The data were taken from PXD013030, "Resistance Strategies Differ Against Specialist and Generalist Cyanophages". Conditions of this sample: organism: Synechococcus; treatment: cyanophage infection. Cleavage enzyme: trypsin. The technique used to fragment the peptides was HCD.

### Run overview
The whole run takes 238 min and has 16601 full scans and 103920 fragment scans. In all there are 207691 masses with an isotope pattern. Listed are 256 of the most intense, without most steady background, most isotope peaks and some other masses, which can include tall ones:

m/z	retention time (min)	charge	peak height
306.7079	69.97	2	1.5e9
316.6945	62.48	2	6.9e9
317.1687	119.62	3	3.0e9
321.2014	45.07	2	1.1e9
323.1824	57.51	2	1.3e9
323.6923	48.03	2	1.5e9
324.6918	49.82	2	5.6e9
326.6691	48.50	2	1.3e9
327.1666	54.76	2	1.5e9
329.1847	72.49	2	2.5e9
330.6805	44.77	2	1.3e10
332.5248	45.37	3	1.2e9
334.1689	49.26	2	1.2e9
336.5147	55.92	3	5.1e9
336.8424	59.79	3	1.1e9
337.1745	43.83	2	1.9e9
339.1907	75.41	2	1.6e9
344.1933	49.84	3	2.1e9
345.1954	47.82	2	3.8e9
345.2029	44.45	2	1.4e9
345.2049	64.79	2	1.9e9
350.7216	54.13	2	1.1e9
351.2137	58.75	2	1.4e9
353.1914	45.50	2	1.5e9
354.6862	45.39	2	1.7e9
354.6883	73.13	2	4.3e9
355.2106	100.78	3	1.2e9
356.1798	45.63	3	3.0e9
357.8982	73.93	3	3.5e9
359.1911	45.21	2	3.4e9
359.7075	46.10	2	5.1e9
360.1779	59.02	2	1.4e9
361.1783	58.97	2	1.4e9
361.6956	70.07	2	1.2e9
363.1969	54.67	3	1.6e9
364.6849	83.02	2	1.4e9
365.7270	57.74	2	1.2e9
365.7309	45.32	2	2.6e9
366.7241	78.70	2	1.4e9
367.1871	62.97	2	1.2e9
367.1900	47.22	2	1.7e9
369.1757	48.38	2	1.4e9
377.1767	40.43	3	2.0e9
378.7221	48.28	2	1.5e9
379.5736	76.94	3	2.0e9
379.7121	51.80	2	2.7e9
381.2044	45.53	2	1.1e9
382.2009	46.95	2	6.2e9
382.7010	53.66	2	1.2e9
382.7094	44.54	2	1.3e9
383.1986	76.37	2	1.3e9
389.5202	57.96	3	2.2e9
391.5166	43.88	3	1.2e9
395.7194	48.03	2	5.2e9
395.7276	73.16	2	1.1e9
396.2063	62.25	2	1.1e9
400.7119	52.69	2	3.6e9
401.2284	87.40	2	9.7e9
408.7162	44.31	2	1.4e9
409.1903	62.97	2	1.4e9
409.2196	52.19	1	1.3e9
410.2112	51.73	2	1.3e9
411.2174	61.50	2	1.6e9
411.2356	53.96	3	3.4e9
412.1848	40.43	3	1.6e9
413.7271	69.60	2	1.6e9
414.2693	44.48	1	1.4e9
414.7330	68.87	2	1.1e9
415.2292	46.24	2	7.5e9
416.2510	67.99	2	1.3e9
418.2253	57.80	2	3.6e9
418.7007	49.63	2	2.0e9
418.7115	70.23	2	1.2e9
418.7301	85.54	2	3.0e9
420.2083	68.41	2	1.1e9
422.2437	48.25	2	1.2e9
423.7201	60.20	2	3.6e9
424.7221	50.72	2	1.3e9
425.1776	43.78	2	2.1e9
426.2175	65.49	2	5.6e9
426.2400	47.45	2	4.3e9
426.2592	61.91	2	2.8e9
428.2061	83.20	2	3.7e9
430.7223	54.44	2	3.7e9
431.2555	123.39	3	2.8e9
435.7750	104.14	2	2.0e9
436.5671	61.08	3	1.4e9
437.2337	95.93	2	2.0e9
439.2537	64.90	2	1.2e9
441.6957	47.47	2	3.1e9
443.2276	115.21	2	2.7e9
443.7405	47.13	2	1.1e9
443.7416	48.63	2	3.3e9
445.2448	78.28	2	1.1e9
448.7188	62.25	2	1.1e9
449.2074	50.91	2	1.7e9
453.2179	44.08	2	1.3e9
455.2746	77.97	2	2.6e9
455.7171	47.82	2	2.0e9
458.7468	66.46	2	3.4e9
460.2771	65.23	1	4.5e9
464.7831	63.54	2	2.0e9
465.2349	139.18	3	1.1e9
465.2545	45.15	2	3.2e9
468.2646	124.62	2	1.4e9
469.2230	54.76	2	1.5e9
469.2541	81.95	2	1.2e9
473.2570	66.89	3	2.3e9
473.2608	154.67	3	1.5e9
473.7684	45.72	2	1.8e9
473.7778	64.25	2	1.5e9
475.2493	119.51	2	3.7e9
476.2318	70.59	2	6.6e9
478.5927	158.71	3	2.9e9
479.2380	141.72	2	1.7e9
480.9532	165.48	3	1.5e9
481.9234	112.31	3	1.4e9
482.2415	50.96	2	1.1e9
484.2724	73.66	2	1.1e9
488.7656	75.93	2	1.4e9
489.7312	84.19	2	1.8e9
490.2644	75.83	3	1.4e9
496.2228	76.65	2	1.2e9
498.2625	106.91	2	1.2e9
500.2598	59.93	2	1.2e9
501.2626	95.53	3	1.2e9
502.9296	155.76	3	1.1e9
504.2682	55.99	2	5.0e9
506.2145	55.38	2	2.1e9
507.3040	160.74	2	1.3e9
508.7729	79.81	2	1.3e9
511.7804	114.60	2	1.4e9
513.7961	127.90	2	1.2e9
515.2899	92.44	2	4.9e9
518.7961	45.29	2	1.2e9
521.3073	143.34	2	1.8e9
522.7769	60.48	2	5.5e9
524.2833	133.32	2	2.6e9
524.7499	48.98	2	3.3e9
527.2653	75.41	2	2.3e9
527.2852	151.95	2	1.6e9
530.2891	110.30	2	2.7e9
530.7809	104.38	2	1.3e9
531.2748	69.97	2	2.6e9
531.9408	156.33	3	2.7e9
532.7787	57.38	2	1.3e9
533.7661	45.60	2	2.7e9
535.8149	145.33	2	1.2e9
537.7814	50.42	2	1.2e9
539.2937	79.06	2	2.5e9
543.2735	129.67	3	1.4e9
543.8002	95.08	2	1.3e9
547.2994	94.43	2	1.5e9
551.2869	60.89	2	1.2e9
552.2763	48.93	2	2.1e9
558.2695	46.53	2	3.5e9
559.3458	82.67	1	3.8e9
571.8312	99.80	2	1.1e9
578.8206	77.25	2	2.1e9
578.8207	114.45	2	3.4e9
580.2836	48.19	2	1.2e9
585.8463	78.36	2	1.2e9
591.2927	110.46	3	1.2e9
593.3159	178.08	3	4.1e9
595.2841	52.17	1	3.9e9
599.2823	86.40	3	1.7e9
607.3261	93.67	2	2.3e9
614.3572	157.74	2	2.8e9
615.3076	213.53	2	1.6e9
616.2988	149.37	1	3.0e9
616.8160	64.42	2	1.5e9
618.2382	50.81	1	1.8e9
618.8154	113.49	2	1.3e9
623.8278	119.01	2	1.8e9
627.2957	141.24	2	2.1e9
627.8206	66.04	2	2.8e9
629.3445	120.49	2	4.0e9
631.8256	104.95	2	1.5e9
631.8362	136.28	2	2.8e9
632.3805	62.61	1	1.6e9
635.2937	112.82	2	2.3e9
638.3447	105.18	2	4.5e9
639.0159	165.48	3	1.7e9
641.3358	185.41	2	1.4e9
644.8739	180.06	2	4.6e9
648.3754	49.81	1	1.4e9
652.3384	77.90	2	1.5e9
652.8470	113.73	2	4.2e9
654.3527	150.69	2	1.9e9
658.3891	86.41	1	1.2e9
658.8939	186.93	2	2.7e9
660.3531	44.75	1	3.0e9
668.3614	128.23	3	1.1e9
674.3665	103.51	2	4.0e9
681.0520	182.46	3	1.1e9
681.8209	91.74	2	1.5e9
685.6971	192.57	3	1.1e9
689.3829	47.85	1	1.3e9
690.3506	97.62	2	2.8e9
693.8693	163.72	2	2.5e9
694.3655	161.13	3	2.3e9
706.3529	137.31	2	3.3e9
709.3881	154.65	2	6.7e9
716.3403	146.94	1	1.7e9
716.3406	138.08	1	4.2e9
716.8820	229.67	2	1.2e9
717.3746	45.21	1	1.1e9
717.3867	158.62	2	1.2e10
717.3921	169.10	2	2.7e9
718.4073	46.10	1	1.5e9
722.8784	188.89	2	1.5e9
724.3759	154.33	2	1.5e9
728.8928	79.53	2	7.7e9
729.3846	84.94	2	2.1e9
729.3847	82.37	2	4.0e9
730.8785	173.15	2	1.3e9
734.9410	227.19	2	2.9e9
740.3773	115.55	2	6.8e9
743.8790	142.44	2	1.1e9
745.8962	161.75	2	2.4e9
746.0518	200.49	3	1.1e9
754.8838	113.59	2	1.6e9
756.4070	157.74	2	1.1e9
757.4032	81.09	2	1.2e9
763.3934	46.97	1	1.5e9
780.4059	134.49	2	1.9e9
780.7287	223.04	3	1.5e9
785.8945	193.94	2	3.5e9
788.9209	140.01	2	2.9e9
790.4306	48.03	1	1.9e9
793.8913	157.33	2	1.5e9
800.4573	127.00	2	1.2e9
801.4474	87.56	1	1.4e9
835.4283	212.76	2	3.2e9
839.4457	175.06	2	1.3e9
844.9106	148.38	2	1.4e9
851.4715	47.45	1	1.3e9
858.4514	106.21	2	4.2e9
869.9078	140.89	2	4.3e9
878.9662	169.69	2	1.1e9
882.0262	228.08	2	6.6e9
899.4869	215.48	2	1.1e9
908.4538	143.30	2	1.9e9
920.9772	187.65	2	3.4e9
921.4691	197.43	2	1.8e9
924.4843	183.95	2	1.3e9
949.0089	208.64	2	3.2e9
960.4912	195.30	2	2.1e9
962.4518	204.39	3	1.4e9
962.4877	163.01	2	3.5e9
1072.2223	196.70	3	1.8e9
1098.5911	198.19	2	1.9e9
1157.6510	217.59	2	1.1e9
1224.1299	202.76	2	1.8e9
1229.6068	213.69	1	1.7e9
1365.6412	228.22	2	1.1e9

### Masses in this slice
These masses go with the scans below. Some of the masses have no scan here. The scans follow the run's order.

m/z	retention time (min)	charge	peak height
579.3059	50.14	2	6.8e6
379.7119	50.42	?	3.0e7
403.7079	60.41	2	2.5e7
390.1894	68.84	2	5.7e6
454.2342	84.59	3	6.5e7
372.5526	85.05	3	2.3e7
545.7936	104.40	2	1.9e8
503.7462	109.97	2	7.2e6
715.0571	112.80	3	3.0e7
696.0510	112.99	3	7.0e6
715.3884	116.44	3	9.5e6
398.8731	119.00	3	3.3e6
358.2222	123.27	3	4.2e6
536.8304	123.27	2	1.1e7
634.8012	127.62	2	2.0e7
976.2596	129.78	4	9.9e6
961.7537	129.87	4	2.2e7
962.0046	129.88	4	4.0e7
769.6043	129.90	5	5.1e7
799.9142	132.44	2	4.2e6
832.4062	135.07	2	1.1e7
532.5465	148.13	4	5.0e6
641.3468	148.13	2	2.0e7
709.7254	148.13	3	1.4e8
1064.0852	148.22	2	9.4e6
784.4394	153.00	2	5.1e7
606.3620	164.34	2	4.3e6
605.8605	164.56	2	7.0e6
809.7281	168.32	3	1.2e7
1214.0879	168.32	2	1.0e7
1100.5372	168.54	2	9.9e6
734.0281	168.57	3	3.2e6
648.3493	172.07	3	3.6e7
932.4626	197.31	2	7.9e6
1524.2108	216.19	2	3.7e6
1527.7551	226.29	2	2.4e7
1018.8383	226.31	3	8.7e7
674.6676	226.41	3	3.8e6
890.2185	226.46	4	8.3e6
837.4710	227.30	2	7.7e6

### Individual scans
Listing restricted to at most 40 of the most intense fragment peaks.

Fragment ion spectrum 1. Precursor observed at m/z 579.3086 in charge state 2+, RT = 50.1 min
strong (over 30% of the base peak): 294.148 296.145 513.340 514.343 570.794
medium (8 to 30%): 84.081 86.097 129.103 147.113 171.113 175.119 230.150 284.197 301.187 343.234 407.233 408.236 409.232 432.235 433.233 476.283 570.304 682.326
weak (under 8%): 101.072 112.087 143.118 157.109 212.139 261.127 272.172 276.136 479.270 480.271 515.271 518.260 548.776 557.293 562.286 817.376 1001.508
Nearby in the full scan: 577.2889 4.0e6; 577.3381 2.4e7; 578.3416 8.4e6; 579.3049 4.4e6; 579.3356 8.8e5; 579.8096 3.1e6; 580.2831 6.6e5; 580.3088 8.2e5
Explained peaks: 86.097 [immonium L/I] | 101.072 [immonium Q] | 112.087 [immonium R-NH3] | 157.109 [y1-H2O] | 175.119 [y1] | 476.283 [y4] | 570.304 [precursor-H2O^2+] | 570.794 [precursor-NH3^2+] | 682.326 [b6] | 1001.508 [y9]
Putative peptide: RQANPDLTSR
P(correct): 60%
Competing matches: none

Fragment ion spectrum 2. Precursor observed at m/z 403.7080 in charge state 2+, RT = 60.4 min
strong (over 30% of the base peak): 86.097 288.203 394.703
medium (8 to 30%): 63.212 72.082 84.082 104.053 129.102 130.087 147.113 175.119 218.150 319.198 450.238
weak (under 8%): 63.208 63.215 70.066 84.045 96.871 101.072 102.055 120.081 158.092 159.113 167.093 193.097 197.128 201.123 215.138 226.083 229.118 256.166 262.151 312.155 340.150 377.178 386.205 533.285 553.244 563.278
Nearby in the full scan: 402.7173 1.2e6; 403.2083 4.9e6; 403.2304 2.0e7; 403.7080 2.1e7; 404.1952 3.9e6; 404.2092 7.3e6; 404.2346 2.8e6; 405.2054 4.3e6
Explained peaks: 84.045 [immonium Q-NH3] | 84.082 [immonium K-NH3] | 86.097 [immonium L/I] | 101.072 [a1] | 104.053 [immonium M] | 129.102 [y1-H2O] | 130.087 [y1-NH3] | 147.113 [y1] | 201.123 [y2-NH3] | 218.150 [y2] | 226.083 [b2-H2O] | 319.198 [y3] | 340.150 [b3-NH3] | 394.703 [precursor-H2O^2+] | 450.238 [y4]
Putative peptide: QDLMTAK
P(correct): 98%
Competing matches: none

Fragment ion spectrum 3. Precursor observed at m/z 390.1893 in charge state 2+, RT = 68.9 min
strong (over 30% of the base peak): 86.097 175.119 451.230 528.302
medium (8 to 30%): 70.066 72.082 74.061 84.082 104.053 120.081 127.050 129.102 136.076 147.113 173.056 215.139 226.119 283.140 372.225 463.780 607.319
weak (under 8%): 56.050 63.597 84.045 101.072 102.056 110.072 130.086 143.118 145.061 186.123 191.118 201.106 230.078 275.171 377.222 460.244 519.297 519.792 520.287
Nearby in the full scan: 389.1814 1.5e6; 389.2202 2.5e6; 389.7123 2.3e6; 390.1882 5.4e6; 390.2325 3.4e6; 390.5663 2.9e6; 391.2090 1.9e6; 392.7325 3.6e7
Explained peaks: 72.082 [immonium V] | 84.045 [immonium E-H2O] | 102.056 [immonium E] | 120.081 [immonium F] | 145.061 [a2] | 173.056 [b2] | 175.119 [y1] | 230.078 [b3] | 451.230 [y3] | 607.319 [y5]
Putative peptide: GDGVFER
P(correct): 90%
Competing matches: none

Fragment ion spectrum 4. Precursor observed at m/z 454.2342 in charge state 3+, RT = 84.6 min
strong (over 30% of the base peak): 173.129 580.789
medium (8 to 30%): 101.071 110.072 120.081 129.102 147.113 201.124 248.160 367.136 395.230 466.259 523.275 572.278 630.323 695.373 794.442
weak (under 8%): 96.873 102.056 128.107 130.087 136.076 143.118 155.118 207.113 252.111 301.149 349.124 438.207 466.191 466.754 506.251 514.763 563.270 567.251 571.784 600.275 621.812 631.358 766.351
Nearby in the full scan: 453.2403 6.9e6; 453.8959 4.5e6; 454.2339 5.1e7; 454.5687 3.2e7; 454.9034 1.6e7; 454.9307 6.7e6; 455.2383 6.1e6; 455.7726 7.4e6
Explained peaks: 110.072 [immonium H] | 120.081 [immonium F] | 129.102 [y1-H2O] | 130.087 [y1-NH3] | 147.113 [y1] | 173.129 [a2] | 201.124 [b2] | 248.160 [y2] | 252.111 [internal NH] | 301.149 [internal VSN] | 367.136 [internal DNH] | 395.230 [y3] | 438.207 [internal NHVS] | 466.259 [y8^2+] | 514.763 [y9-NH3^2+] | 523.275 [y9^2+] | 567.251 [b5] | 571.784 [y10-H2O^2+] | 572.278 [y10-NH3^2+] | 580.789 [y10^2+] | 621.812 [y11-NH3^2+] | 630.323 [y11^2+] | 695.373 [y6] | 794.442 [y7]
Putative peptide: TVDNHVSNVFTK
P(correct): 99%
Competing matches: none

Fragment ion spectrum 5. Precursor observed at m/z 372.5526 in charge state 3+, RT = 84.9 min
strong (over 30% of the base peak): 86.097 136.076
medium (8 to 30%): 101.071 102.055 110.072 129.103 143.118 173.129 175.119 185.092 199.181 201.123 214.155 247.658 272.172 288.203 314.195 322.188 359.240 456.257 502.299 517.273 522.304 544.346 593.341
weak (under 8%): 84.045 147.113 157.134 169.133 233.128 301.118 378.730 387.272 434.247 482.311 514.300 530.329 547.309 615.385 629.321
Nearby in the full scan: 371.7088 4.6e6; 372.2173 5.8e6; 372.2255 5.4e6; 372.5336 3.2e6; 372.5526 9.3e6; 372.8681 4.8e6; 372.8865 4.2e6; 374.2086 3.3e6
Explained peaks: 86.097 [immonium L/I] | 110.072 [immonium H] | 136.076 [immonium Y] | 157.134 [a2] | 173.129 [internal TV-CO] | 175.119 [y1] | 201.123 [internal TV] | 288.203 [y2] | 322.188 [b3] | 359.240 [y3] | 522.304 [b5] | 593.341 [b6]
Putative peptide: LAHTVAYALR selected as M+1
P(correct): 99%
Competing matches: none

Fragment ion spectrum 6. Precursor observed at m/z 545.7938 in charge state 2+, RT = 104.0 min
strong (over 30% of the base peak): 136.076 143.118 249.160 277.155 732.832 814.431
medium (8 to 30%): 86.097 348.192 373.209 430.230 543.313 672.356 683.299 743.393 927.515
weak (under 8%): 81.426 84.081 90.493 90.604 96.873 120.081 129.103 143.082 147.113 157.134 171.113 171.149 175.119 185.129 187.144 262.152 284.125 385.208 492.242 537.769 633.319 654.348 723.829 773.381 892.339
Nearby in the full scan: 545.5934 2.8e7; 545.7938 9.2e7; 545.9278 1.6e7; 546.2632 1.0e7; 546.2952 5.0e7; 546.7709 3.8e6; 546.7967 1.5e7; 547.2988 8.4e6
Explained peaks: 84.081 [immonium K-NH3] | 86.097 [immonium L/I] | 129.103 [y1-H2O] | 136.076 [immonium Y] | 143.082 [internal AA] | 143.118 [internal LG-CO] | 147.113 [y1] | 157.134 [internal LA-CO] | 171.113 [internal LG] | 185.129 [internal LA] | 249.160 [a2] | 277.155 [b2] | 284.125 [internal GPE] | 348.192 [b3] | 373.209 [y3] | 385.208 [internal LAAE] | 430.230 [y4] | 543.313 [y5] | 654.348 [y6-H2O] | 672.356 [y6] | 743.393 [y7] | 814.431 [y8] | 927.515 [y9]
Putative peptide: YLAAELGPEK
P(correct): 99%
Competing matches: none

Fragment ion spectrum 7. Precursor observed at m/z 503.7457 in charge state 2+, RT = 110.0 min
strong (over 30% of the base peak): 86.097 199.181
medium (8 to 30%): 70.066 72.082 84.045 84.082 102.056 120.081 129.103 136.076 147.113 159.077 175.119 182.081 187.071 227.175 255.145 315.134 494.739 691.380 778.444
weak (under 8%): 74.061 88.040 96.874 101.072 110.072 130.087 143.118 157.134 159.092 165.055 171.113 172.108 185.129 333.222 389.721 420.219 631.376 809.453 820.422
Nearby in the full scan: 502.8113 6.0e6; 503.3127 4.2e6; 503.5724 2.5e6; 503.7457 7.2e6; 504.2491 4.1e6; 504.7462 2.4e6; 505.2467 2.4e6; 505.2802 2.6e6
Explained peaks: 74.061 [immonium T] | 84.045 [immonium E-H2O] | 84.082 [immonium K-NH3] | 86.097 [immonium L/I] | 88.040 [a1] | 102.056 [immonium E] | 129.103 [y1-H2O] | 130.087 [y1-NH3] | 147.113 [y1] | 159.077 [a2] | 159.092 [immonium W] | 187.071 [b2] | 494.739 [precursor-H2O^2+] | 691.380 [y6] | 820.422 [y7]
Putative peptide: DAEGLSWTK
P(correct): 90%
Competing matches: none

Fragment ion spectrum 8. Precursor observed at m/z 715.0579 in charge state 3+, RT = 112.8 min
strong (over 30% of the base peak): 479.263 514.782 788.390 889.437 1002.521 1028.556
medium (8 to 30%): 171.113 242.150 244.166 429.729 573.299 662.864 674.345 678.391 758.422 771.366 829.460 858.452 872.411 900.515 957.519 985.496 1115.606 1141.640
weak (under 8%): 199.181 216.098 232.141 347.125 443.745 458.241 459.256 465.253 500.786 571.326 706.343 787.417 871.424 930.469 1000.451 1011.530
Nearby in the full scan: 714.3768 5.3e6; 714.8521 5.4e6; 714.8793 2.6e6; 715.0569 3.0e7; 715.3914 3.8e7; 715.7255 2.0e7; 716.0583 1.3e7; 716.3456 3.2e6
Explained peaks: 171.113 [b2] | 216.098 [internal TN] | 242.150 [b3] | 244.166 [y2] | 459.256 [y4] | 479.263 [b10^2+] | 514.782 [b11^2+] | 571.326 [b12^2+] | 573.299 [y5] | 674.345 [y6] | 678.391 [b14^2+] | 758.422 [b7] | 771.366 [y7-NH3] | 788.390 [y7] | 829.460 [b8] | 871.424 [y8-H2O] | 872.411 [y8-NH3] | 889.437 [y8] | 957.519 [b10] | 985.496 [y9-NH3] | 1002.521 [y9] | 1011.530 [b11-NH3] | 1028.556 [b11] | 1115.606 [y10] | 1141.640 [b12]
Putative peptide: AVAIM(ox)K(cam)AAAGALITNTNSQPK
P(correct): 70%
Competing matches: none

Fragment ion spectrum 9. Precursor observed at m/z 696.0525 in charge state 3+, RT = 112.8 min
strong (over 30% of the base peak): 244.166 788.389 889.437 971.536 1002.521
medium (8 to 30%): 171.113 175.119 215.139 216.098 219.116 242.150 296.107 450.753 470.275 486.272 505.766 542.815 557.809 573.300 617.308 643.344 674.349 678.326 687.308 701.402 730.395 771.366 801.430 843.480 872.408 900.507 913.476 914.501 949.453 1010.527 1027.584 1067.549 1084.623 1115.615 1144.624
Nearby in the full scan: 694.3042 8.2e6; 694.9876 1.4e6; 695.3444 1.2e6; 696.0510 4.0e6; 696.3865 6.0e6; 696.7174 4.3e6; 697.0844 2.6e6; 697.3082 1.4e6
Explained peaks: 171.113 [b2] | 215.139 [internal IT] | 216.098 [internal TN] | 242.150 [b3] | 244.166 [y2] | 450.753 [b10^2+] | 486.272 [b11^2+] | 542.815 [b12^2+] | 573.300 [y5] | 674.349 [y6] | 701.402 [b7] | 771.366 [y7-NH3] | 788.389 [y7] | 843.480 [b9] | 872.408 [y8-NH3] | 889.437 [y8] | 900.507 [b10] | 913.476 [b19-NH3^2+] | 971.536 [b11] | 1002.521 [y9] | 1084.623 [b12] | 1115.615 [y10]
Putative peptide: AVAIM(ox)KAAAGALITNTNSQPK
P(correct): 99%
Competing matches: none

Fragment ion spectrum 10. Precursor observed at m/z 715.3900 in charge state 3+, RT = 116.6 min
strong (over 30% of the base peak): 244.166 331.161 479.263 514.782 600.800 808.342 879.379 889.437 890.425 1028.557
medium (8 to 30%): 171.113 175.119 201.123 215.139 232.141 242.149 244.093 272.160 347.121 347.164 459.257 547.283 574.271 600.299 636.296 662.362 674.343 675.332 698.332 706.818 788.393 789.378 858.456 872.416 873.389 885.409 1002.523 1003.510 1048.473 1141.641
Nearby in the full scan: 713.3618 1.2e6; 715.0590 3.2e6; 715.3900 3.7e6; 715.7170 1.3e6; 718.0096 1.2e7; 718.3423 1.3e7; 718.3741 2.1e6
Explained peaks: 171.113 [b2] | 242.149 [b3] | 244.166 [y2] | 459.257 [y4] | 674.343 [y6] | 788.393 [y7] | 872.416 [y8-NH3] | 889.437 [y8] | 1002.523 [y9]
Putative peptide: AVAIM(ox)K(cm)AAAGALITNTNSQPK
P(correct): 35%
Competing matches: none

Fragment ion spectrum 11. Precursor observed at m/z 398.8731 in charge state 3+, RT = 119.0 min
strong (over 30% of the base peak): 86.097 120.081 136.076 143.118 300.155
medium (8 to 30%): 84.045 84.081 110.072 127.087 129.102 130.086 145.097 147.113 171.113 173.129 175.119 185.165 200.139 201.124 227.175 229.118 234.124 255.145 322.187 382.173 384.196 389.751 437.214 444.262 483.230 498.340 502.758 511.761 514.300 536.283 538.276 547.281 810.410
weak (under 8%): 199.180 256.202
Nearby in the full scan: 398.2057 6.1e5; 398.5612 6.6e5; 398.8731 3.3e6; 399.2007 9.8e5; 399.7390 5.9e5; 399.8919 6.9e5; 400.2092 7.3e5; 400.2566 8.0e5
Explained peaks: nothing assigned
Putative peptide: none found

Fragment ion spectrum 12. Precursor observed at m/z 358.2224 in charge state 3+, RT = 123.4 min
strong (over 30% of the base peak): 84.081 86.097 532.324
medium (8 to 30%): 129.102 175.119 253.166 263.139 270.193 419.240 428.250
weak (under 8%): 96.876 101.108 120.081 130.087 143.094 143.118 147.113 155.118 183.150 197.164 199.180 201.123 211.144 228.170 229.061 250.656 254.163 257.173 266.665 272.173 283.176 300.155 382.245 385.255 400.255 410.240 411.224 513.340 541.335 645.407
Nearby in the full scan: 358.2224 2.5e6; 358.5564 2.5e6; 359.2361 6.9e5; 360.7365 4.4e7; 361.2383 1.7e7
Explained peaks: 84.081 [immonium K-NH3] | 86.097 [immonium L/I] | 101.108 [a1] | 120.081 [immonium F] | 211.144 [b2-NH3] | 228.170 [b2] | 254.163 [internal RP] | 263.139 [y2] | 266.665 [y4^2+] | 270.193 [internal IR] | 300.155 [internal VEA] | 400.255 [a4] | 410.240 [b4-H2O] | 411.224 [b4-NH3] | 419.240 [y3] | 428.250 [b4] | 513.340 [a5] | 532.324 [y4] | 541.335 [b5] | 645.407 [y5]
Putative peptide: KVEAIIRPF
P(correct): 99%
Competing matches: none

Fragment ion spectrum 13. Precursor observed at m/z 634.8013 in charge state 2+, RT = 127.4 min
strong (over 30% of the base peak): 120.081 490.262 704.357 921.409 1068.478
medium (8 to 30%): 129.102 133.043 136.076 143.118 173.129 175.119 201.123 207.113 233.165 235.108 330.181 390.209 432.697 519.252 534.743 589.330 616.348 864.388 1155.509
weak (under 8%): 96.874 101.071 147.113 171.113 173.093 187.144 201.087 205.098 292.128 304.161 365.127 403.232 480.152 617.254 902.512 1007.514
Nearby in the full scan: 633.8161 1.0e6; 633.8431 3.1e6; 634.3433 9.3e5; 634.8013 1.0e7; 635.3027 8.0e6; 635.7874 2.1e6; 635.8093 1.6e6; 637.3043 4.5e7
Explained peaks: 120.081 [immonium F] | 133.043 [immonium C(cam)] | 173.129 [a2] | 175.119 [y1] | 201.123 [b2] | 205.098 [internal FG] | 207.113 [internal SF-CO] | 235.108 [internal SF] | 292.128 [internal SFG] | 304.161 [y2] | 330.181 [b3-H2O] | 365.127 [internal FGC(cam)] | 403.232 [y3] | 432.697 [y7^2+] | 480.152 [internal FGC(cam)D] | 490.262 [y4] | 534.743 [y9^2+] | 589.330 [y5] | 704.357 [y6] | 864.388 [y7] | 921.409 [y8] | 1068.478 [y9] | 1155.509 [y10]
Putative peptide: LSFGC(cam)DVSVER
P(correct): 99%
Competing matches: none

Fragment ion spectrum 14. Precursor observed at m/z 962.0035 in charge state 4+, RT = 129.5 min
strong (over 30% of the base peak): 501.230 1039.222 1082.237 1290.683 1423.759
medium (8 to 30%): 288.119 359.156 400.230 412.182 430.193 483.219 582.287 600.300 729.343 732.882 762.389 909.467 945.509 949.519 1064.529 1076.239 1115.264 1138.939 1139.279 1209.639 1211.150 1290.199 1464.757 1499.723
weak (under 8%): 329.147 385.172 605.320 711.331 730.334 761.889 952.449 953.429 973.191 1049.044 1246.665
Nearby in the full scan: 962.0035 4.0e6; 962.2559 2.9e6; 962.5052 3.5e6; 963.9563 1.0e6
Explained peaks: 288.119 [b3] | 329.147 [internal DAAA] | 359.156 [b4] | 400.230 [y3] | 412.182 [b5-H2O] | 430.193 [b5] | 483.219 [b6-H2O] | 501.230 [b6] | 582.287 [b7-H2O] | 600.300 [b7] | 605.320 [y11^2+] | 711.331 [b8-H2O] | 729.343 [b8] | 732.882 [y14^2+] | 949.519 [y28^3+] | 973.191 [y29^3+] | 1039.222 [y31^3+] | 1049.044 [y20^2+] | 1082.237 [y32^3+] | 1115.264 [y33^3+] | 1138.939 [y34^3+] | 1139.279 [y34^3+ M+1] | 1209.639 [y11] | 1211.150 [y23^2+] | 1246.665 [y24^2+] | 1423.759 [y28^2+] | 1464.757 [y14]
Putative peptide: TDAAAAVEPTAPAVSAPVKPTVSFTPASPSSSSHVKPQR selected as M+1
P(correct): 90%
Competing matches: none

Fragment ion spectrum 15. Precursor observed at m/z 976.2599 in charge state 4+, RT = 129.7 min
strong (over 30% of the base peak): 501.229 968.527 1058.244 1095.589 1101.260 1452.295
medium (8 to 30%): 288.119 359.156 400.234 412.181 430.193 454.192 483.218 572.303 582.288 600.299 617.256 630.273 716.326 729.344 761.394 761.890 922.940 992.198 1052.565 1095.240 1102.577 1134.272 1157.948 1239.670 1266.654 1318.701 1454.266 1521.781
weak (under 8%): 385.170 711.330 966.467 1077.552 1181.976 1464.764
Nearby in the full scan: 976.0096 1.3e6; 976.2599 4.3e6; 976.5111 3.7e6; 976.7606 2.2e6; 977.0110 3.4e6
Explained peaks: 288.119 [b3] | 359.156 [b4] | 400.234 [y3] | 412.181 [b5-H2O] | 430.193 [b5] | 483.218 [b6-H2O] | 501.229 [b6] | 572.303 [a7] | 582.288 [b7-H2O] | 600.299 [b7] | 711.330 [b8-H2O] | 729.344 [b8] | 761.890 [y14^2+] | 1266.654 [y24-H2O^2+]
Putative peptide: TDAAAAVEPTAPAVSAPVKPTVSFTPASPSSSSHVK(cm)PQR
P(correct): 25%
Competing matches: TDAAAAVEPTAPAVSAPVK(cm)PTVSFTPASPSSSSHVKPQR (confidence 10%)

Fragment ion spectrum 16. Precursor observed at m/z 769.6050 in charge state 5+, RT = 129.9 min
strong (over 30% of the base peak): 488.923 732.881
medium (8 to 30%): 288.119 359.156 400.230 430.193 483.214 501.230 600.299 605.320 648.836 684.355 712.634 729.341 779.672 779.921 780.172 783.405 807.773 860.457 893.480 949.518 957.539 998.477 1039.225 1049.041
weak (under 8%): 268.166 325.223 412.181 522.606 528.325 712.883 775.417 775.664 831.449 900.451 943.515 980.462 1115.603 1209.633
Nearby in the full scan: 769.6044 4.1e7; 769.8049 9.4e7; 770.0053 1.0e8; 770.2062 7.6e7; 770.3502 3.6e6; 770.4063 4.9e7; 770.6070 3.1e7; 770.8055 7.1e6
Explained peaks: 268.166 [internal PAV] | 288.119 [b3] | 325.223 [internal PVK] | 359.156 [b4] | 400.230 [y3] | 412.181 [b5-H2O] | 430.193 [b5] | 488.923 [y14^3+] | 501.230 [b6] | 522.606 [y15^3+] | 528.325 [y4] | 600.299 [b7] | 605.320 [y11^2+] | 648.836 [y12^2+] | 684.355 [y13^2+] | 729.341 [b8] | 732.881 [y14^2+] | 775.417 [y22^3+] | 783.405 [y15^2+] | 807.773 [y23^3+] | 831.449 [y24^3+] | 860.457 [y25^3+] | 893.480 [y26^3+] | 900.451 [y17^2+] | 949.518 [y28^3+] | 980.462 [b11-H2O] | 998.477 [b11] | 1039.225 [y31^3+] | 1049.041 [y20^2+] | 1209.633 [y11]
Putative peptide: TDAAAAVEPTAPAVSAPVKPTVSFTPASPSSSSHVKPQR
P(correct): 99%
Competing matches: none

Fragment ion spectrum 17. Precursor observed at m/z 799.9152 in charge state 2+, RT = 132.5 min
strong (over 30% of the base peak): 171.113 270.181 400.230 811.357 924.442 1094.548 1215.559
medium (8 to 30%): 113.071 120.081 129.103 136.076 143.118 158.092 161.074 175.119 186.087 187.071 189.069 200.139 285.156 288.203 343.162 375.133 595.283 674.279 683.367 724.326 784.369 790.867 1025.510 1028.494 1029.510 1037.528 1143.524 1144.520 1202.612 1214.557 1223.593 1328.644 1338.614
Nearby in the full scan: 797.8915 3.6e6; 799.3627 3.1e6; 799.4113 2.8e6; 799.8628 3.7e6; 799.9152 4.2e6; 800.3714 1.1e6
Explained peaks: 143.118 [a2] | 158.092 [y1-NH3] | 171.113 [b2] | 175.119 [y1] | 270.181 [b3] | 400.230 [y3] | 683.367 [y5] | 1028.494 [y9] | 1143.524 [y10] | 1144.520 [y10 M+1] | 1214.557 [y11] | 1215.559 [y11 M+1]
Putative peptide: AVVIADGSNSPWPQR selected as M+2
P(correct): 99%
Competing matches: none

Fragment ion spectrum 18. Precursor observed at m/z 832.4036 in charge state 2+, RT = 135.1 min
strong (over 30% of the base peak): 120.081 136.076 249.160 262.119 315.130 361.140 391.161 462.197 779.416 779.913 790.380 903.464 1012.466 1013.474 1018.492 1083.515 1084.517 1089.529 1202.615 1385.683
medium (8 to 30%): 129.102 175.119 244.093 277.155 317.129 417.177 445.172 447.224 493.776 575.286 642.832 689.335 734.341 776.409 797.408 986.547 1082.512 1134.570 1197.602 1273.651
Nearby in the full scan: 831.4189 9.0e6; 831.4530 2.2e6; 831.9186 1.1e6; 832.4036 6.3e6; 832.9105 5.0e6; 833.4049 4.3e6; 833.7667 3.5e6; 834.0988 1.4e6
Explained peaks: 120.081 [immonium F] | 175.119 [y1] | 244.093 [internal NE] | 262.119 [b2] | 315.130 [internal NEA] | 391.161 [b3] | 445.172 [b4-NH3] | 462.197 [b4] | 575.286 [b5] | 689.335 [y6] | 790.380 [y7] | 903.464 [y8] | 1018.492 [y9] | 1089.529 [b10] | 1202.615 [y11] | 1273.651 [y12]
Putative peptide: FNEALADITNNANTR
P(correct): 99%
Competing matches: none

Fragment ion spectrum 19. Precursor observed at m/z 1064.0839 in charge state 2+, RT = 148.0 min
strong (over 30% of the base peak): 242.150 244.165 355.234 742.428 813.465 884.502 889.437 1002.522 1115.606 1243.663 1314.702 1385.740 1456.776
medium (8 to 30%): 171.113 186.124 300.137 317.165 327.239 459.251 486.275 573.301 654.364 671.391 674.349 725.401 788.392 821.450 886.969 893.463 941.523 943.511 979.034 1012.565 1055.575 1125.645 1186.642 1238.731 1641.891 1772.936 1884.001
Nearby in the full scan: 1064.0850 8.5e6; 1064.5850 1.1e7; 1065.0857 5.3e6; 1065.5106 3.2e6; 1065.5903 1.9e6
Relative to scan 9, this peptide measures about 41.02 Da heavier. Shared peaks include scan 9's b3, y2, y5, y6, y7, y8, y9 and y10. Moved by the same mass: scan 9's b7 to 742.428, b9 to 884.502, b10 to 941.523, b11 to 1012.565, b12 to 1125.645.
Explained peaks: 171.113 [b2] | 242.150 [b3] | 244.165 [y2] | 317.165 [internal MK(cam)] | 327.239 [a4] | 355.234 [b4] | 486.275 [b5] | 573.301 [y5] | 654.364 [b6-NH3] | 671.391 [b6] | 674.349 [y6] | 725.401 [b7-NH3] | 742.428 [b7] | 788.392 [y7] | 813.465 [b8] | 821.450 [y16^2+] | 884.502 [b9] | 886.969 [y17^2+] | 889.437 [y8] | 941.523 [b10] | 943.511 [y18^2+] | 979.034 [y19^2+] | 1002.522 [y9] | 1012.565 [b11] | 1055.575 [precursor-NH3^2+] | 1115.606 [y10] | 1125.645 [b12] | 1186.642 [y11] | 1238.731 [b13] | 1243.663 [y12] | 1314.702 [y13] | 1385.740 [y14] | 1456.776 [y15] | 1641.891 [y16] | 1772.936 [y17] | 1884.001 [b19]
Putative peptide: AVAIMK(cam)AAAGALITNTNSQPK
P(correct): 90%
Competing matches: none

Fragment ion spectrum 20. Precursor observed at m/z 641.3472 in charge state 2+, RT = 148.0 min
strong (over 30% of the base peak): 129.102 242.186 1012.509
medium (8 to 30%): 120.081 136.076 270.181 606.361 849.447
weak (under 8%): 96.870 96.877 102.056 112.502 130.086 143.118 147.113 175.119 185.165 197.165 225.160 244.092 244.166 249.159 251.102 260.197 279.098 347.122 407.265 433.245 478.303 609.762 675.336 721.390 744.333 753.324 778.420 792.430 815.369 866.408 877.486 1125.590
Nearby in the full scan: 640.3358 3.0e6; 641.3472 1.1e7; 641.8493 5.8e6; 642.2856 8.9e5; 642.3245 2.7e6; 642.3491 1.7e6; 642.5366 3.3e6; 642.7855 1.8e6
Explained peaks: 120.081 [immonium F] | 129.102 [a1] | 130.086 [y1-NH3] | 136.076 [immonium Y] | 147.113 [y1] | 242.186 [a2] | 244.092 [internal GAD] | 260.197 [y2] | 270.181 [b2] | 407.265 [y3] | 433.245 [b3] | 478.303 [y4] | 606.361 [y6] | 721.390 [y7] | 792.430 [y8] | 849.447 [y9] | 1012.509 [y10] | 1125.590 [y11]
Putative peptide: (cam)-VIYGADGAAFLK
P(correct): 85%
Competing matches: none

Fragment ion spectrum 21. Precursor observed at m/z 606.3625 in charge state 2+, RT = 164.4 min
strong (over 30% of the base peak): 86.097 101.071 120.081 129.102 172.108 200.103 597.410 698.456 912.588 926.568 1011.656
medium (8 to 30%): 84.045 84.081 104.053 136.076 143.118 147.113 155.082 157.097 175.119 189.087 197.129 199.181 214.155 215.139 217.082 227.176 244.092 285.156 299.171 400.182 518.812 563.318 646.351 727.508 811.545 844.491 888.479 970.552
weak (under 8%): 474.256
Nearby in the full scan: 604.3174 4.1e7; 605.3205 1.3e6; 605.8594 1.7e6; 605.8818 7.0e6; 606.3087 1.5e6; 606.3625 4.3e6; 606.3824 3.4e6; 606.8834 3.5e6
Explained peaks: 84.045 [immonium Q-NH3] | 86.097 [immonium L/I] | 101.071 [immonium Q] | 129.102 [a2] | 157.097 [b2] | 175.119 [y1] | 285.156 [b3] | 400.182 [b4] | 518.812 [y9-H2O^2+] | 597.410 [y5] | 698.456 [y6] | 811.545 [y7] | 926.568 [y8]
Putative peptide: GVQDLTPVLLR selected as M+1
P(correct): 99%
Competing matches: none

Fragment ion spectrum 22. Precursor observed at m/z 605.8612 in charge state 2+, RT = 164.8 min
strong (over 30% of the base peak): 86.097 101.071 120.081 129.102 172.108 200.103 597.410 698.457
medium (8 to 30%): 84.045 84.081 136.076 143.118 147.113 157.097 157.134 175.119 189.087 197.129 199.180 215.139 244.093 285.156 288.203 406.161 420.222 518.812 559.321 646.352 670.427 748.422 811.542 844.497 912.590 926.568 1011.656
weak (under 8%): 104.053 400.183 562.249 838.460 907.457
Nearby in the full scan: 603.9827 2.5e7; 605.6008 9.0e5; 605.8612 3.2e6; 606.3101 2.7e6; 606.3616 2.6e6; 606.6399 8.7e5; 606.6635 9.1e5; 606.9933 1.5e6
Explained peaks: 84.045 [immonium Q-NH3] | 86.097 [immonium L/I] | 101.071 [immonium Q] | 129.102 [a2] | 157.097 [b2] | 175.119 [y1] | 197.129 [internal PV] | 215.139 [internal LT] | 244.093 [internal QD] | 285.156 [b3] | 288.203 [y2] | 400.183 [b4] | 518.812 [y9-H2O^2+] | 597.410 [y5] | 698.457 [y6] | 811.542 [y7] | 926.568 [y8]
Putative peptide: GVQDLTPVLLR
P(correct): 99%
Competing matches: none

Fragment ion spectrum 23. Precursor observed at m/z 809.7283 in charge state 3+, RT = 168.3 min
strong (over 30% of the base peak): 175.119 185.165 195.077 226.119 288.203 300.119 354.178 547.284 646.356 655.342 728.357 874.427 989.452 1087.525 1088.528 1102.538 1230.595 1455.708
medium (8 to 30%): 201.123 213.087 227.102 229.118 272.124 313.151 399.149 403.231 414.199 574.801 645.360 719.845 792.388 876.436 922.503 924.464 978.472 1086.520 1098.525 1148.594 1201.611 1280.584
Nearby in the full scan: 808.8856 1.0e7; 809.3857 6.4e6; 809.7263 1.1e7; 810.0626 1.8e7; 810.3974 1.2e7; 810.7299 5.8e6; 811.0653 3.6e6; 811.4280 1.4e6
Explained peaks: 175.119 [y1] | 201.123 [internal LD-CO] | 213.087 [b2-H2O] | 226.119 [internal QP] | 229.118 [internal LD] | 272.124 [internal SSP] | 288.203 [y2] | 300.119 [b3-H2O] | 313.151 [internal PSQ] | 354.178 [internal QPQ] | 403.231 [y3] | 414.199 [internal PSQT] | 645.360 [y5] | 655.342 [internal PSQTLQ] | 719.845 [y12-NH3^2+] | 728.357 [y12^2+] | 792.388 [y13^2+] | 874.427 [y7] | 989.452 [y8] | 1102.538 [y9] | 1230.595 [y10] | 1455.708 [y12]
Putative peptide: (ac)-TSSPSQTLQPQQLDNDEIDLR
P(correct): 99%
Competing matches: none

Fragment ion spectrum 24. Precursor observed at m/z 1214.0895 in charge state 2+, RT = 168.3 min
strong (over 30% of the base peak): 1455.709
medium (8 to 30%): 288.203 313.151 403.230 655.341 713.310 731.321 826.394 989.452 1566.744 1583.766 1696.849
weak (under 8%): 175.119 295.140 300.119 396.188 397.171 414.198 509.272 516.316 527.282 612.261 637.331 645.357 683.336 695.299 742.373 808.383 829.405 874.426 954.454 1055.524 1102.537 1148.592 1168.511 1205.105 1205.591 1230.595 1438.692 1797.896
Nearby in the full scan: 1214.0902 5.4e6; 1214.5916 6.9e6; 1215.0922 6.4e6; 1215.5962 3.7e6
The same neutral mass as scan 23, at another charge and at about the same time. Recurring here: that scan's y2, y3, y5, y7, y8, y9, y10 and y12.
Explained peaks: 175.119 [y1] | 288.203 [y2] | 295.140 [internal PSQ-H2O] | 300.119 [b3-H2O] | 313.151 [internal PSQ] | 397.171 [b4-H2O] | 403.230 [y3] | 414.198 [internal PSQT] | 516.316 [y4] | 527.282 [internal PSQTL] | 612.261 [b6-H2O] | 645.357 [y5] | 655.341 [internal PSQTLQ] | 713.310 [b7-H2O] | 731.321 [b7] | 742.373 [y6-H2O] | 826.394 [b8-H2O] | 874.426 [y7] | 954.454 [b9-H2O] | 989.452 [y8] | 1055.524 [y18^2+] | 1102.537 [y9] | 1230.595 [y10] | 1455.709 [y12] | 1566.744 [y13-NH3] | 1583.766 [y13] | 1696.849 [y14] | 1797.896 [y15]
Putative peptide: (ac)-TSSPSQTLQPQQLDNDEIDLR
P(correct): 99%
Competing matches: none

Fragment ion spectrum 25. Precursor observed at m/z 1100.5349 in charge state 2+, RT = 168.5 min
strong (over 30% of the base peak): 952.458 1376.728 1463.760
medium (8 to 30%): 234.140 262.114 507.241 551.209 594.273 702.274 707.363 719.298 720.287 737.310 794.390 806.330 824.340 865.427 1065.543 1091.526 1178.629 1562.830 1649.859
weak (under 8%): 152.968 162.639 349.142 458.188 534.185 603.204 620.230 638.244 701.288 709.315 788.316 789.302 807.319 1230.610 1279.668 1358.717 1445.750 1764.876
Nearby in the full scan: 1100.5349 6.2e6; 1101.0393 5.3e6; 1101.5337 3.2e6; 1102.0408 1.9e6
Explained peaks: 507.241 [y5] | 534.185 [b5-NH3] | 551.209 [b5] | 594.273 [y6] | 620.230 [b6-H2O] | 638.244 [b6] | 707.363 [y7] | 709.315 [a7] | 719.298 [b7-H2O] | 720.287 [b7-NH3] | 737.310 [b7] | 794.390 [y8] | 806.330 [b8-H2O] | 807.319 [b8-NH3] | 824.340 [b8] | 865.427 [y9] | 952.458 [y10] | 1065.543 [y11] | 1091.526 [precursor-H2O^2+] | 1178.629 [y12] | 1230.610 [b12-H2O] | 1279.668 [y13] | 1358.717 [y14-H2O] | 1376.728 [y14] | 1445.750 [y15-H2O] | 1463.760 [y15] | 1562.830 [y16] | 1649.859 [y17] | 1764.876 [y18]
Putative peptide: FNSSDSVSPTLLSASLSSADSK
P(correct): 99%
Competing matches: none

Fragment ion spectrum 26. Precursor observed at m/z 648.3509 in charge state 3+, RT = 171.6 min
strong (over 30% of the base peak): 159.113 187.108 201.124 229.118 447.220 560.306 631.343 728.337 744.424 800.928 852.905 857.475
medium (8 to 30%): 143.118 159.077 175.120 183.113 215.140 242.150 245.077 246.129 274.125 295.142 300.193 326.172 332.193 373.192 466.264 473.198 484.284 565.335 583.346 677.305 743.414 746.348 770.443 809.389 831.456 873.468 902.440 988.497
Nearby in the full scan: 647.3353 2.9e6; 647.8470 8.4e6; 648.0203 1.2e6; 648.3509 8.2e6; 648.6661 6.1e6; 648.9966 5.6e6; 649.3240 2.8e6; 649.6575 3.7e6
Explained peaks: 187.108 [y2-NH3] | 201.124 [a2] | 229.118 [b2] | 743.414 [y15^2+] | 800.928 [y16^2+] | 857.475 [y17^2+]
Putative peptide: DLLDGGQSLLLM(ox)GRPGVGK selected as M+1
P(correct): 50%
Competing matches: DLLDGGQSLLLMGRP(ox)GVGK selected as M+1 (confidence 5%)

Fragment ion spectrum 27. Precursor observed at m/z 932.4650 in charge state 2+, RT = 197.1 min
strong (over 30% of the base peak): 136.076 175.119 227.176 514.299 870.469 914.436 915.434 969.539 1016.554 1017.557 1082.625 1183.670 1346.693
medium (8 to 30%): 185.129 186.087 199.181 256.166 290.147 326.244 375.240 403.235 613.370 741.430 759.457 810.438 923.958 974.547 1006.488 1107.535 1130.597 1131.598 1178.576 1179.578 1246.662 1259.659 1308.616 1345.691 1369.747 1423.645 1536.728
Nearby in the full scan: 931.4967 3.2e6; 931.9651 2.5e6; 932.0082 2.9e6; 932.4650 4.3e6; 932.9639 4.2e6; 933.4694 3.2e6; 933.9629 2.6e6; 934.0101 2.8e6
Explained peaks: 136.076 [immonium Y] | 175.119 [y1] | 514.299 [y4] | 613.370 [y5] | 741.430 [y6] | 870.469 [y7] | 969.539 [y8] | 1082.625 [y9] | 1183.670 [y10] | 1369.747 [y11]
Putative peptide: DAYGSWTLVEQVPLER selected as M+1
P(correct): 90%
Competing matches: none

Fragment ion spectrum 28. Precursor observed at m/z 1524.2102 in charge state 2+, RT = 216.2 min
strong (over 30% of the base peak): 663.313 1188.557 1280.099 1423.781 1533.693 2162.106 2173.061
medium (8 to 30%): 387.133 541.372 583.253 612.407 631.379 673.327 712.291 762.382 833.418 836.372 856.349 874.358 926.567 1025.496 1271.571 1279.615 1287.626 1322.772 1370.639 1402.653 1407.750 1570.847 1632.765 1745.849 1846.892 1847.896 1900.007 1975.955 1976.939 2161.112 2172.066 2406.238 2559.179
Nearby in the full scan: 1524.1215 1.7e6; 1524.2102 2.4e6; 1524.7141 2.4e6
Explained peaks: 387.133 [internal PC(cam)E] | 583.253 [internal PC(cam)EPV] | 663.313 [y6] | 762.382 [y7] | 833.418 [y8] | 856.349 [b8-H2O] | 874.358 [b8] | 1188.557 [y11] | 1287.626 [y12] | 1402.653 [y13] | 1533.693 [y14] | 1632.765 [y15] | 1745.849 [y16] | 1846.892 [y17] | 1847.896 [y17 M+1] | 2172.066 [y20] | 2173.061 [y20 M+1]
Putative peptide: TIDGTPC(cam)EPVETLVMDVPEEAVGGC(cam)IEK selected as M+2
P(correct): 90%
Competing matches: none

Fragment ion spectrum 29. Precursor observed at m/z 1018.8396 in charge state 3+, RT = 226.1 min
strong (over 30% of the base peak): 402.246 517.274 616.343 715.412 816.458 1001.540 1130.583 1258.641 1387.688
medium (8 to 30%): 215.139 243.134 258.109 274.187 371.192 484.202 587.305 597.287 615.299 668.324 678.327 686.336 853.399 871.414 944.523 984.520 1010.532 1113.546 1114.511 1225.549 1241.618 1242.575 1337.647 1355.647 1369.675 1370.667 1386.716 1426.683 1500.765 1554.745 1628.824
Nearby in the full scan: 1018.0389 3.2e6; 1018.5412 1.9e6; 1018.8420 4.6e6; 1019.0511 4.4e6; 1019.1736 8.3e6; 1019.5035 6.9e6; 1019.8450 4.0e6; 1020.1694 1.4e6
Explained peaks: 215.139 [a2] | 243.134 [b2] | 258.109 [internal EQ] | 274.187 [y2] | 371.192 [internal QLE] | 402.246 [y3] | 484.202 [b5-H2O] | 517.274 [y4] | 587.305 [a6] | 597.287 [b6-H2O] | 615.299 [b6] | 616.343 [y5] | 668.324 [b7-H2O] | 686.336 [b7] | 715.412 [y6] | 816.458 [y7] | 853.399 [b9-H2O] | 871.414 [b9] | 944.523 [y8] | 984.520 [y9-NH3] | 1001.540 [y9] | 1113.546 [y10-NH3] | 1114.511 [b11] | 1130.583 [y10] | 1241.618 [y11-NH3] | 1258.641 [y11] | 1337.647 [b13-H2O] | 1355.647 [b13] | 1369.675 [y12-H2O] | 1370.667 [y12-NH3] | 1387.688 [y12] | 1426.683 [b14] | 1500.765 [y13] | 1554.745 [b15] | 1628.824 [y14]
Putative peptide: EISN(deam)GIANADQQLAQLEQEGQTVVDQVR
P(correct): 95%
Competing matches: none

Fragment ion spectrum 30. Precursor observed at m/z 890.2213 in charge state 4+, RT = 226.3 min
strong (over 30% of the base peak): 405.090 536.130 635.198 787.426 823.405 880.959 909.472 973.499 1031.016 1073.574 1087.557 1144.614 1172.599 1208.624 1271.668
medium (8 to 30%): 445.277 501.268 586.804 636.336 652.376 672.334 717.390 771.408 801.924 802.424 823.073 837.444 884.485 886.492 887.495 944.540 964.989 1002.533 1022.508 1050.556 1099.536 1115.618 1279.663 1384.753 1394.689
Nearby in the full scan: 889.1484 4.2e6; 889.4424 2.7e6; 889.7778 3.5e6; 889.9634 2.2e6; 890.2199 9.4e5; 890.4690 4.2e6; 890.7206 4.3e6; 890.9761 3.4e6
Explained peaks: 501.268 [b6] | 586.804 [b12^2+] | 636.336 [b13^2+] | 801.924 [y15^2+] | 802.424 [y15^2+ M+1] | 837.444 [y16^2+] | 880.959 [y17^2+] | 909.472 [y18^2+] | 964.989 [y19-NH3^2+] | 973.499 [y19^2+] | 1002.533 [y9] | 1022.508 [y20-NH3^2+] | 1031.016 [y20^2+] | 1087.557 [y21^2+] | 1115.618 [y10] | 1172.599 [b12] | 1271.668 [b13] | 1384.753 [b14]
Putative peptide: ATGSAITDKPMVVLIDQGSASASEILSGALQENKR
P(correct): 90%
Competing matches: none

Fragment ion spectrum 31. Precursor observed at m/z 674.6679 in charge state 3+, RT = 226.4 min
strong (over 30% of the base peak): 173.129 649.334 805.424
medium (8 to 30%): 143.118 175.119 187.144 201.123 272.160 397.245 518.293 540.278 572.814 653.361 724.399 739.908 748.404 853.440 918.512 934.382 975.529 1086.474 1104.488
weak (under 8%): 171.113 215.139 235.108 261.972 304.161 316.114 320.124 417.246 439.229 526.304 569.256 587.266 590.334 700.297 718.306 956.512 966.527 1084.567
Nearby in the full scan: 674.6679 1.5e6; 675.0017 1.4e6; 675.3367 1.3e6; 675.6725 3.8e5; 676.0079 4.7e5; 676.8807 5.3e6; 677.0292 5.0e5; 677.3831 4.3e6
Explained peaks: 143.118 [internal VA-CO] | 171.113 [internal VA] | 173.129 [a2] | 175.119 [y1] | 187.144 [internal TL-CO] | 201.123 [b2] | 215.139 [internal TL] | 272.160 [b3] | 304.161 [y2] | 316.114 [internal ADE] | 417.246 [y3] | 518.293 [y4] | 569.256 [b6-H2O] | 587.266 [b6] | 649.334 [y5] | 700.297 [b7-H2O] | 718.306 [b7] | 748.404 [y6] | 805.424 [y7] | 918.512 [y8] | 934.382 [b9] | 975.529 [y9] | 1086.474 [b11-H2O] | 1104.488 [b11]
Putative peptide: TVADEAMTDLGIGVMTLER
P(correct): 99%
Competing matches: none

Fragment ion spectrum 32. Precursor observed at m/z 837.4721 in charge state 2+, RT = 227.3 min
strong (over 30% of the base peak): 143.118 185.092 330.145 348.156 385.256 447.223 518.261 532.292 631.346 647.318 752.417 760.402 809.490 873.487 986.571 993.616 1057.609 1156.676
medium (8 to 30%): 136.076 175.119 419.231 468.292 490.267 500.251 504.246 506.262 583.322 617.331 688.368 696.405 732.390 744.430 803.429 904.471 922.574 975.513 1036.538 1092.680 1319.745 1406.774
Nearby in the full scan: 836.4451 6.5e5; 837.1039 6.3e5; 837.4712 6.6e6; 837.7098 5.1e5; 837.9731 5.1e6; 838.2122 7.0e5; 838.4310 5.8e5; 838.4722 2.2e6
Explained peaks: 136.076 [immonium Y] | 143.118 [a2] | 175.119 [y1] | 185.092 [internal PS] | 330.145 [internal PSY-H2O] | 348.156 [internal PSY] | 385.256 [y3] | 447.223 [internal PSYV] | 468.292 [y4-CH4SO] | 490.267 [a5] | 500.251 [b5-H2O] | 518.261 [b5] | 532.292 [y4] | 583.322 [y5-CH4SO] | 617.331 [b6] | 631.346 [internal PSYVAI] | 647.318 [y5] | 688.368 [b7] | 696.405 [y6-CH4SO] | 752.417 [y13^2+] | 760.402 [y6] | 809.490 [y7-CH4SO] | 873.487 [y7] | 922.574 [y8-CH4SO] | 986.571 [y8] | 993.616 [y9-CH4SO] | 1057.609 [y9] | 1092.680 [y10-CH4SO] | 1156.676 [y10] | 1319.745 [y11] | 1406.774 [y12]
Putative peptide: GIPSYVAILLDM(ox)PLR
P(correct): 99%
Competing matches: none

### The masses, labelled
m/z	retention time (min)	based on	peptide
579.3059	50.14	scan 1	RQANPDLTSR (uncertain)
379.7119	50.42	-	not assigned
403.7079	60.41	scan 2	QDLMTAK
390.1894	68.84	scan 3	GDGVFER
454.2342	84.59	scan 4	TVDNHVSNVFTK
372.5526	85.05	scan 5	LAHTVAYALR selected as M+1
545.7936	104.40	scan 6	YLAAELGPEK
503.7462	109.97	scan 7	DAEGLSWTK
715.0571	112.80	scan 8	AVAIM(ox)K(cam)AAAGALITNTNSQPK (uncertain)
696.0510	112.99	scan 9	AVAIM(ox)KAAAGALITNTNSQPK
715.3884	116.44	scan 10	AVAIM(ox)K(cm)AAAGALITNTNSQPK (only a guess)
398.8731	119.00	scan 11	not assigned
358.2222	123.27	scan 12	KVEAIIRPF
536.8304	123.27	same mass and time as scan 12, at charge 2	KVEAIIRPF
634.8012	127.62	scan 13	LSFGC(cam)DVSVER
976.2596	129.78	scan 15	TDAAAAVEPTAPAVSAPVKPTVSFTPASPSSSSHVK(cm)PQR (only a guess)
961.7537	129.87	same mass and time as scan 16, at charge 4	TDAAAAVEPTAPAVSAPVKPTVSFTPASPSSSSHVKPQR
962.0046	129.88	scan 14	TDAAAAVEPTAPAVSAPVKPTVSFTPASPSSSSHVKPQR selected as M+1
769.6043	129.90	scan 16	TDAAAAVEPTAPAVSAPVKPTVSFTPASPSSSSHVKPQR
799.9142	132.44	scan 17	AVVIADGSNSPWPQR selected as M+2
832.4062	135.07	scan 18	FNEALADITNNANTR
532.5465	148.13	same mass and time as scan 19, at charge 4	AVAIMK(cam)AAAGALITNTNSQPK
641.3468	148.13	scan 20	(cam)-VIYGADGAAFLK
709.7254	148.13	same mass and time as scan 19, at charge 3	AVAIMK(cam)AAAGALITNTNSQPK
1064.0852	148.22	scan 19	AVAIMK(cam)AAAGALITNTNSQPK
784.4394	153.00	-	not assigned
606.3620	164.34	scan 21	GVQDLTPVLLR selected as M+1
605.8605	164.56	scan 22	GVQDLTPVLLR
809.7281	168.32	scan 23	(ac)-TSSPSQTLQPQQLDNDEIDLR
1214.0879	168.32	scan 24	(ac)-TSSPSQTLQPQQLDNDEIDLR
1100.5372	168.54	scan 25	FNSSDSVSPTLLSASLSSADSK
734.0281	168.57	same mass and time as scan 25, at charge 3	FNSSDSVSPTLLSASLSSADSK
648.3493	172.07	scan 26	DLLDGGQSLLLM(ox)GRPGVGK selected as M+1 (uncertain)
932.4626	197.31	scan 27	DAYGSWTLVEQVPLER selected as M+1
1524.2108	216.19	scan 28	TIDGTPC(cam)EPVETLVMDVPEEAVGGC(cam)IEK selected as M+2
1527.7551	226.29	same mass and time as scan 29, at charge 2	EISN(deam)GIANADQQLAQLEQEGQTVVDQVR
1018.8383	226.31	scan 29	EISN(deam)GIANADQQLAQLEQEGQTVVDQVR
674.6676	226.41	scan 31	TVADEAMTDLGIGVMTLER
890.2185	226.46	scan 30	ATGSAITDKPMVVLIDQGSASASEILSGALQENKR
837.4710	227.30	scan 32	GIPSYVAILLDM(ox)PLR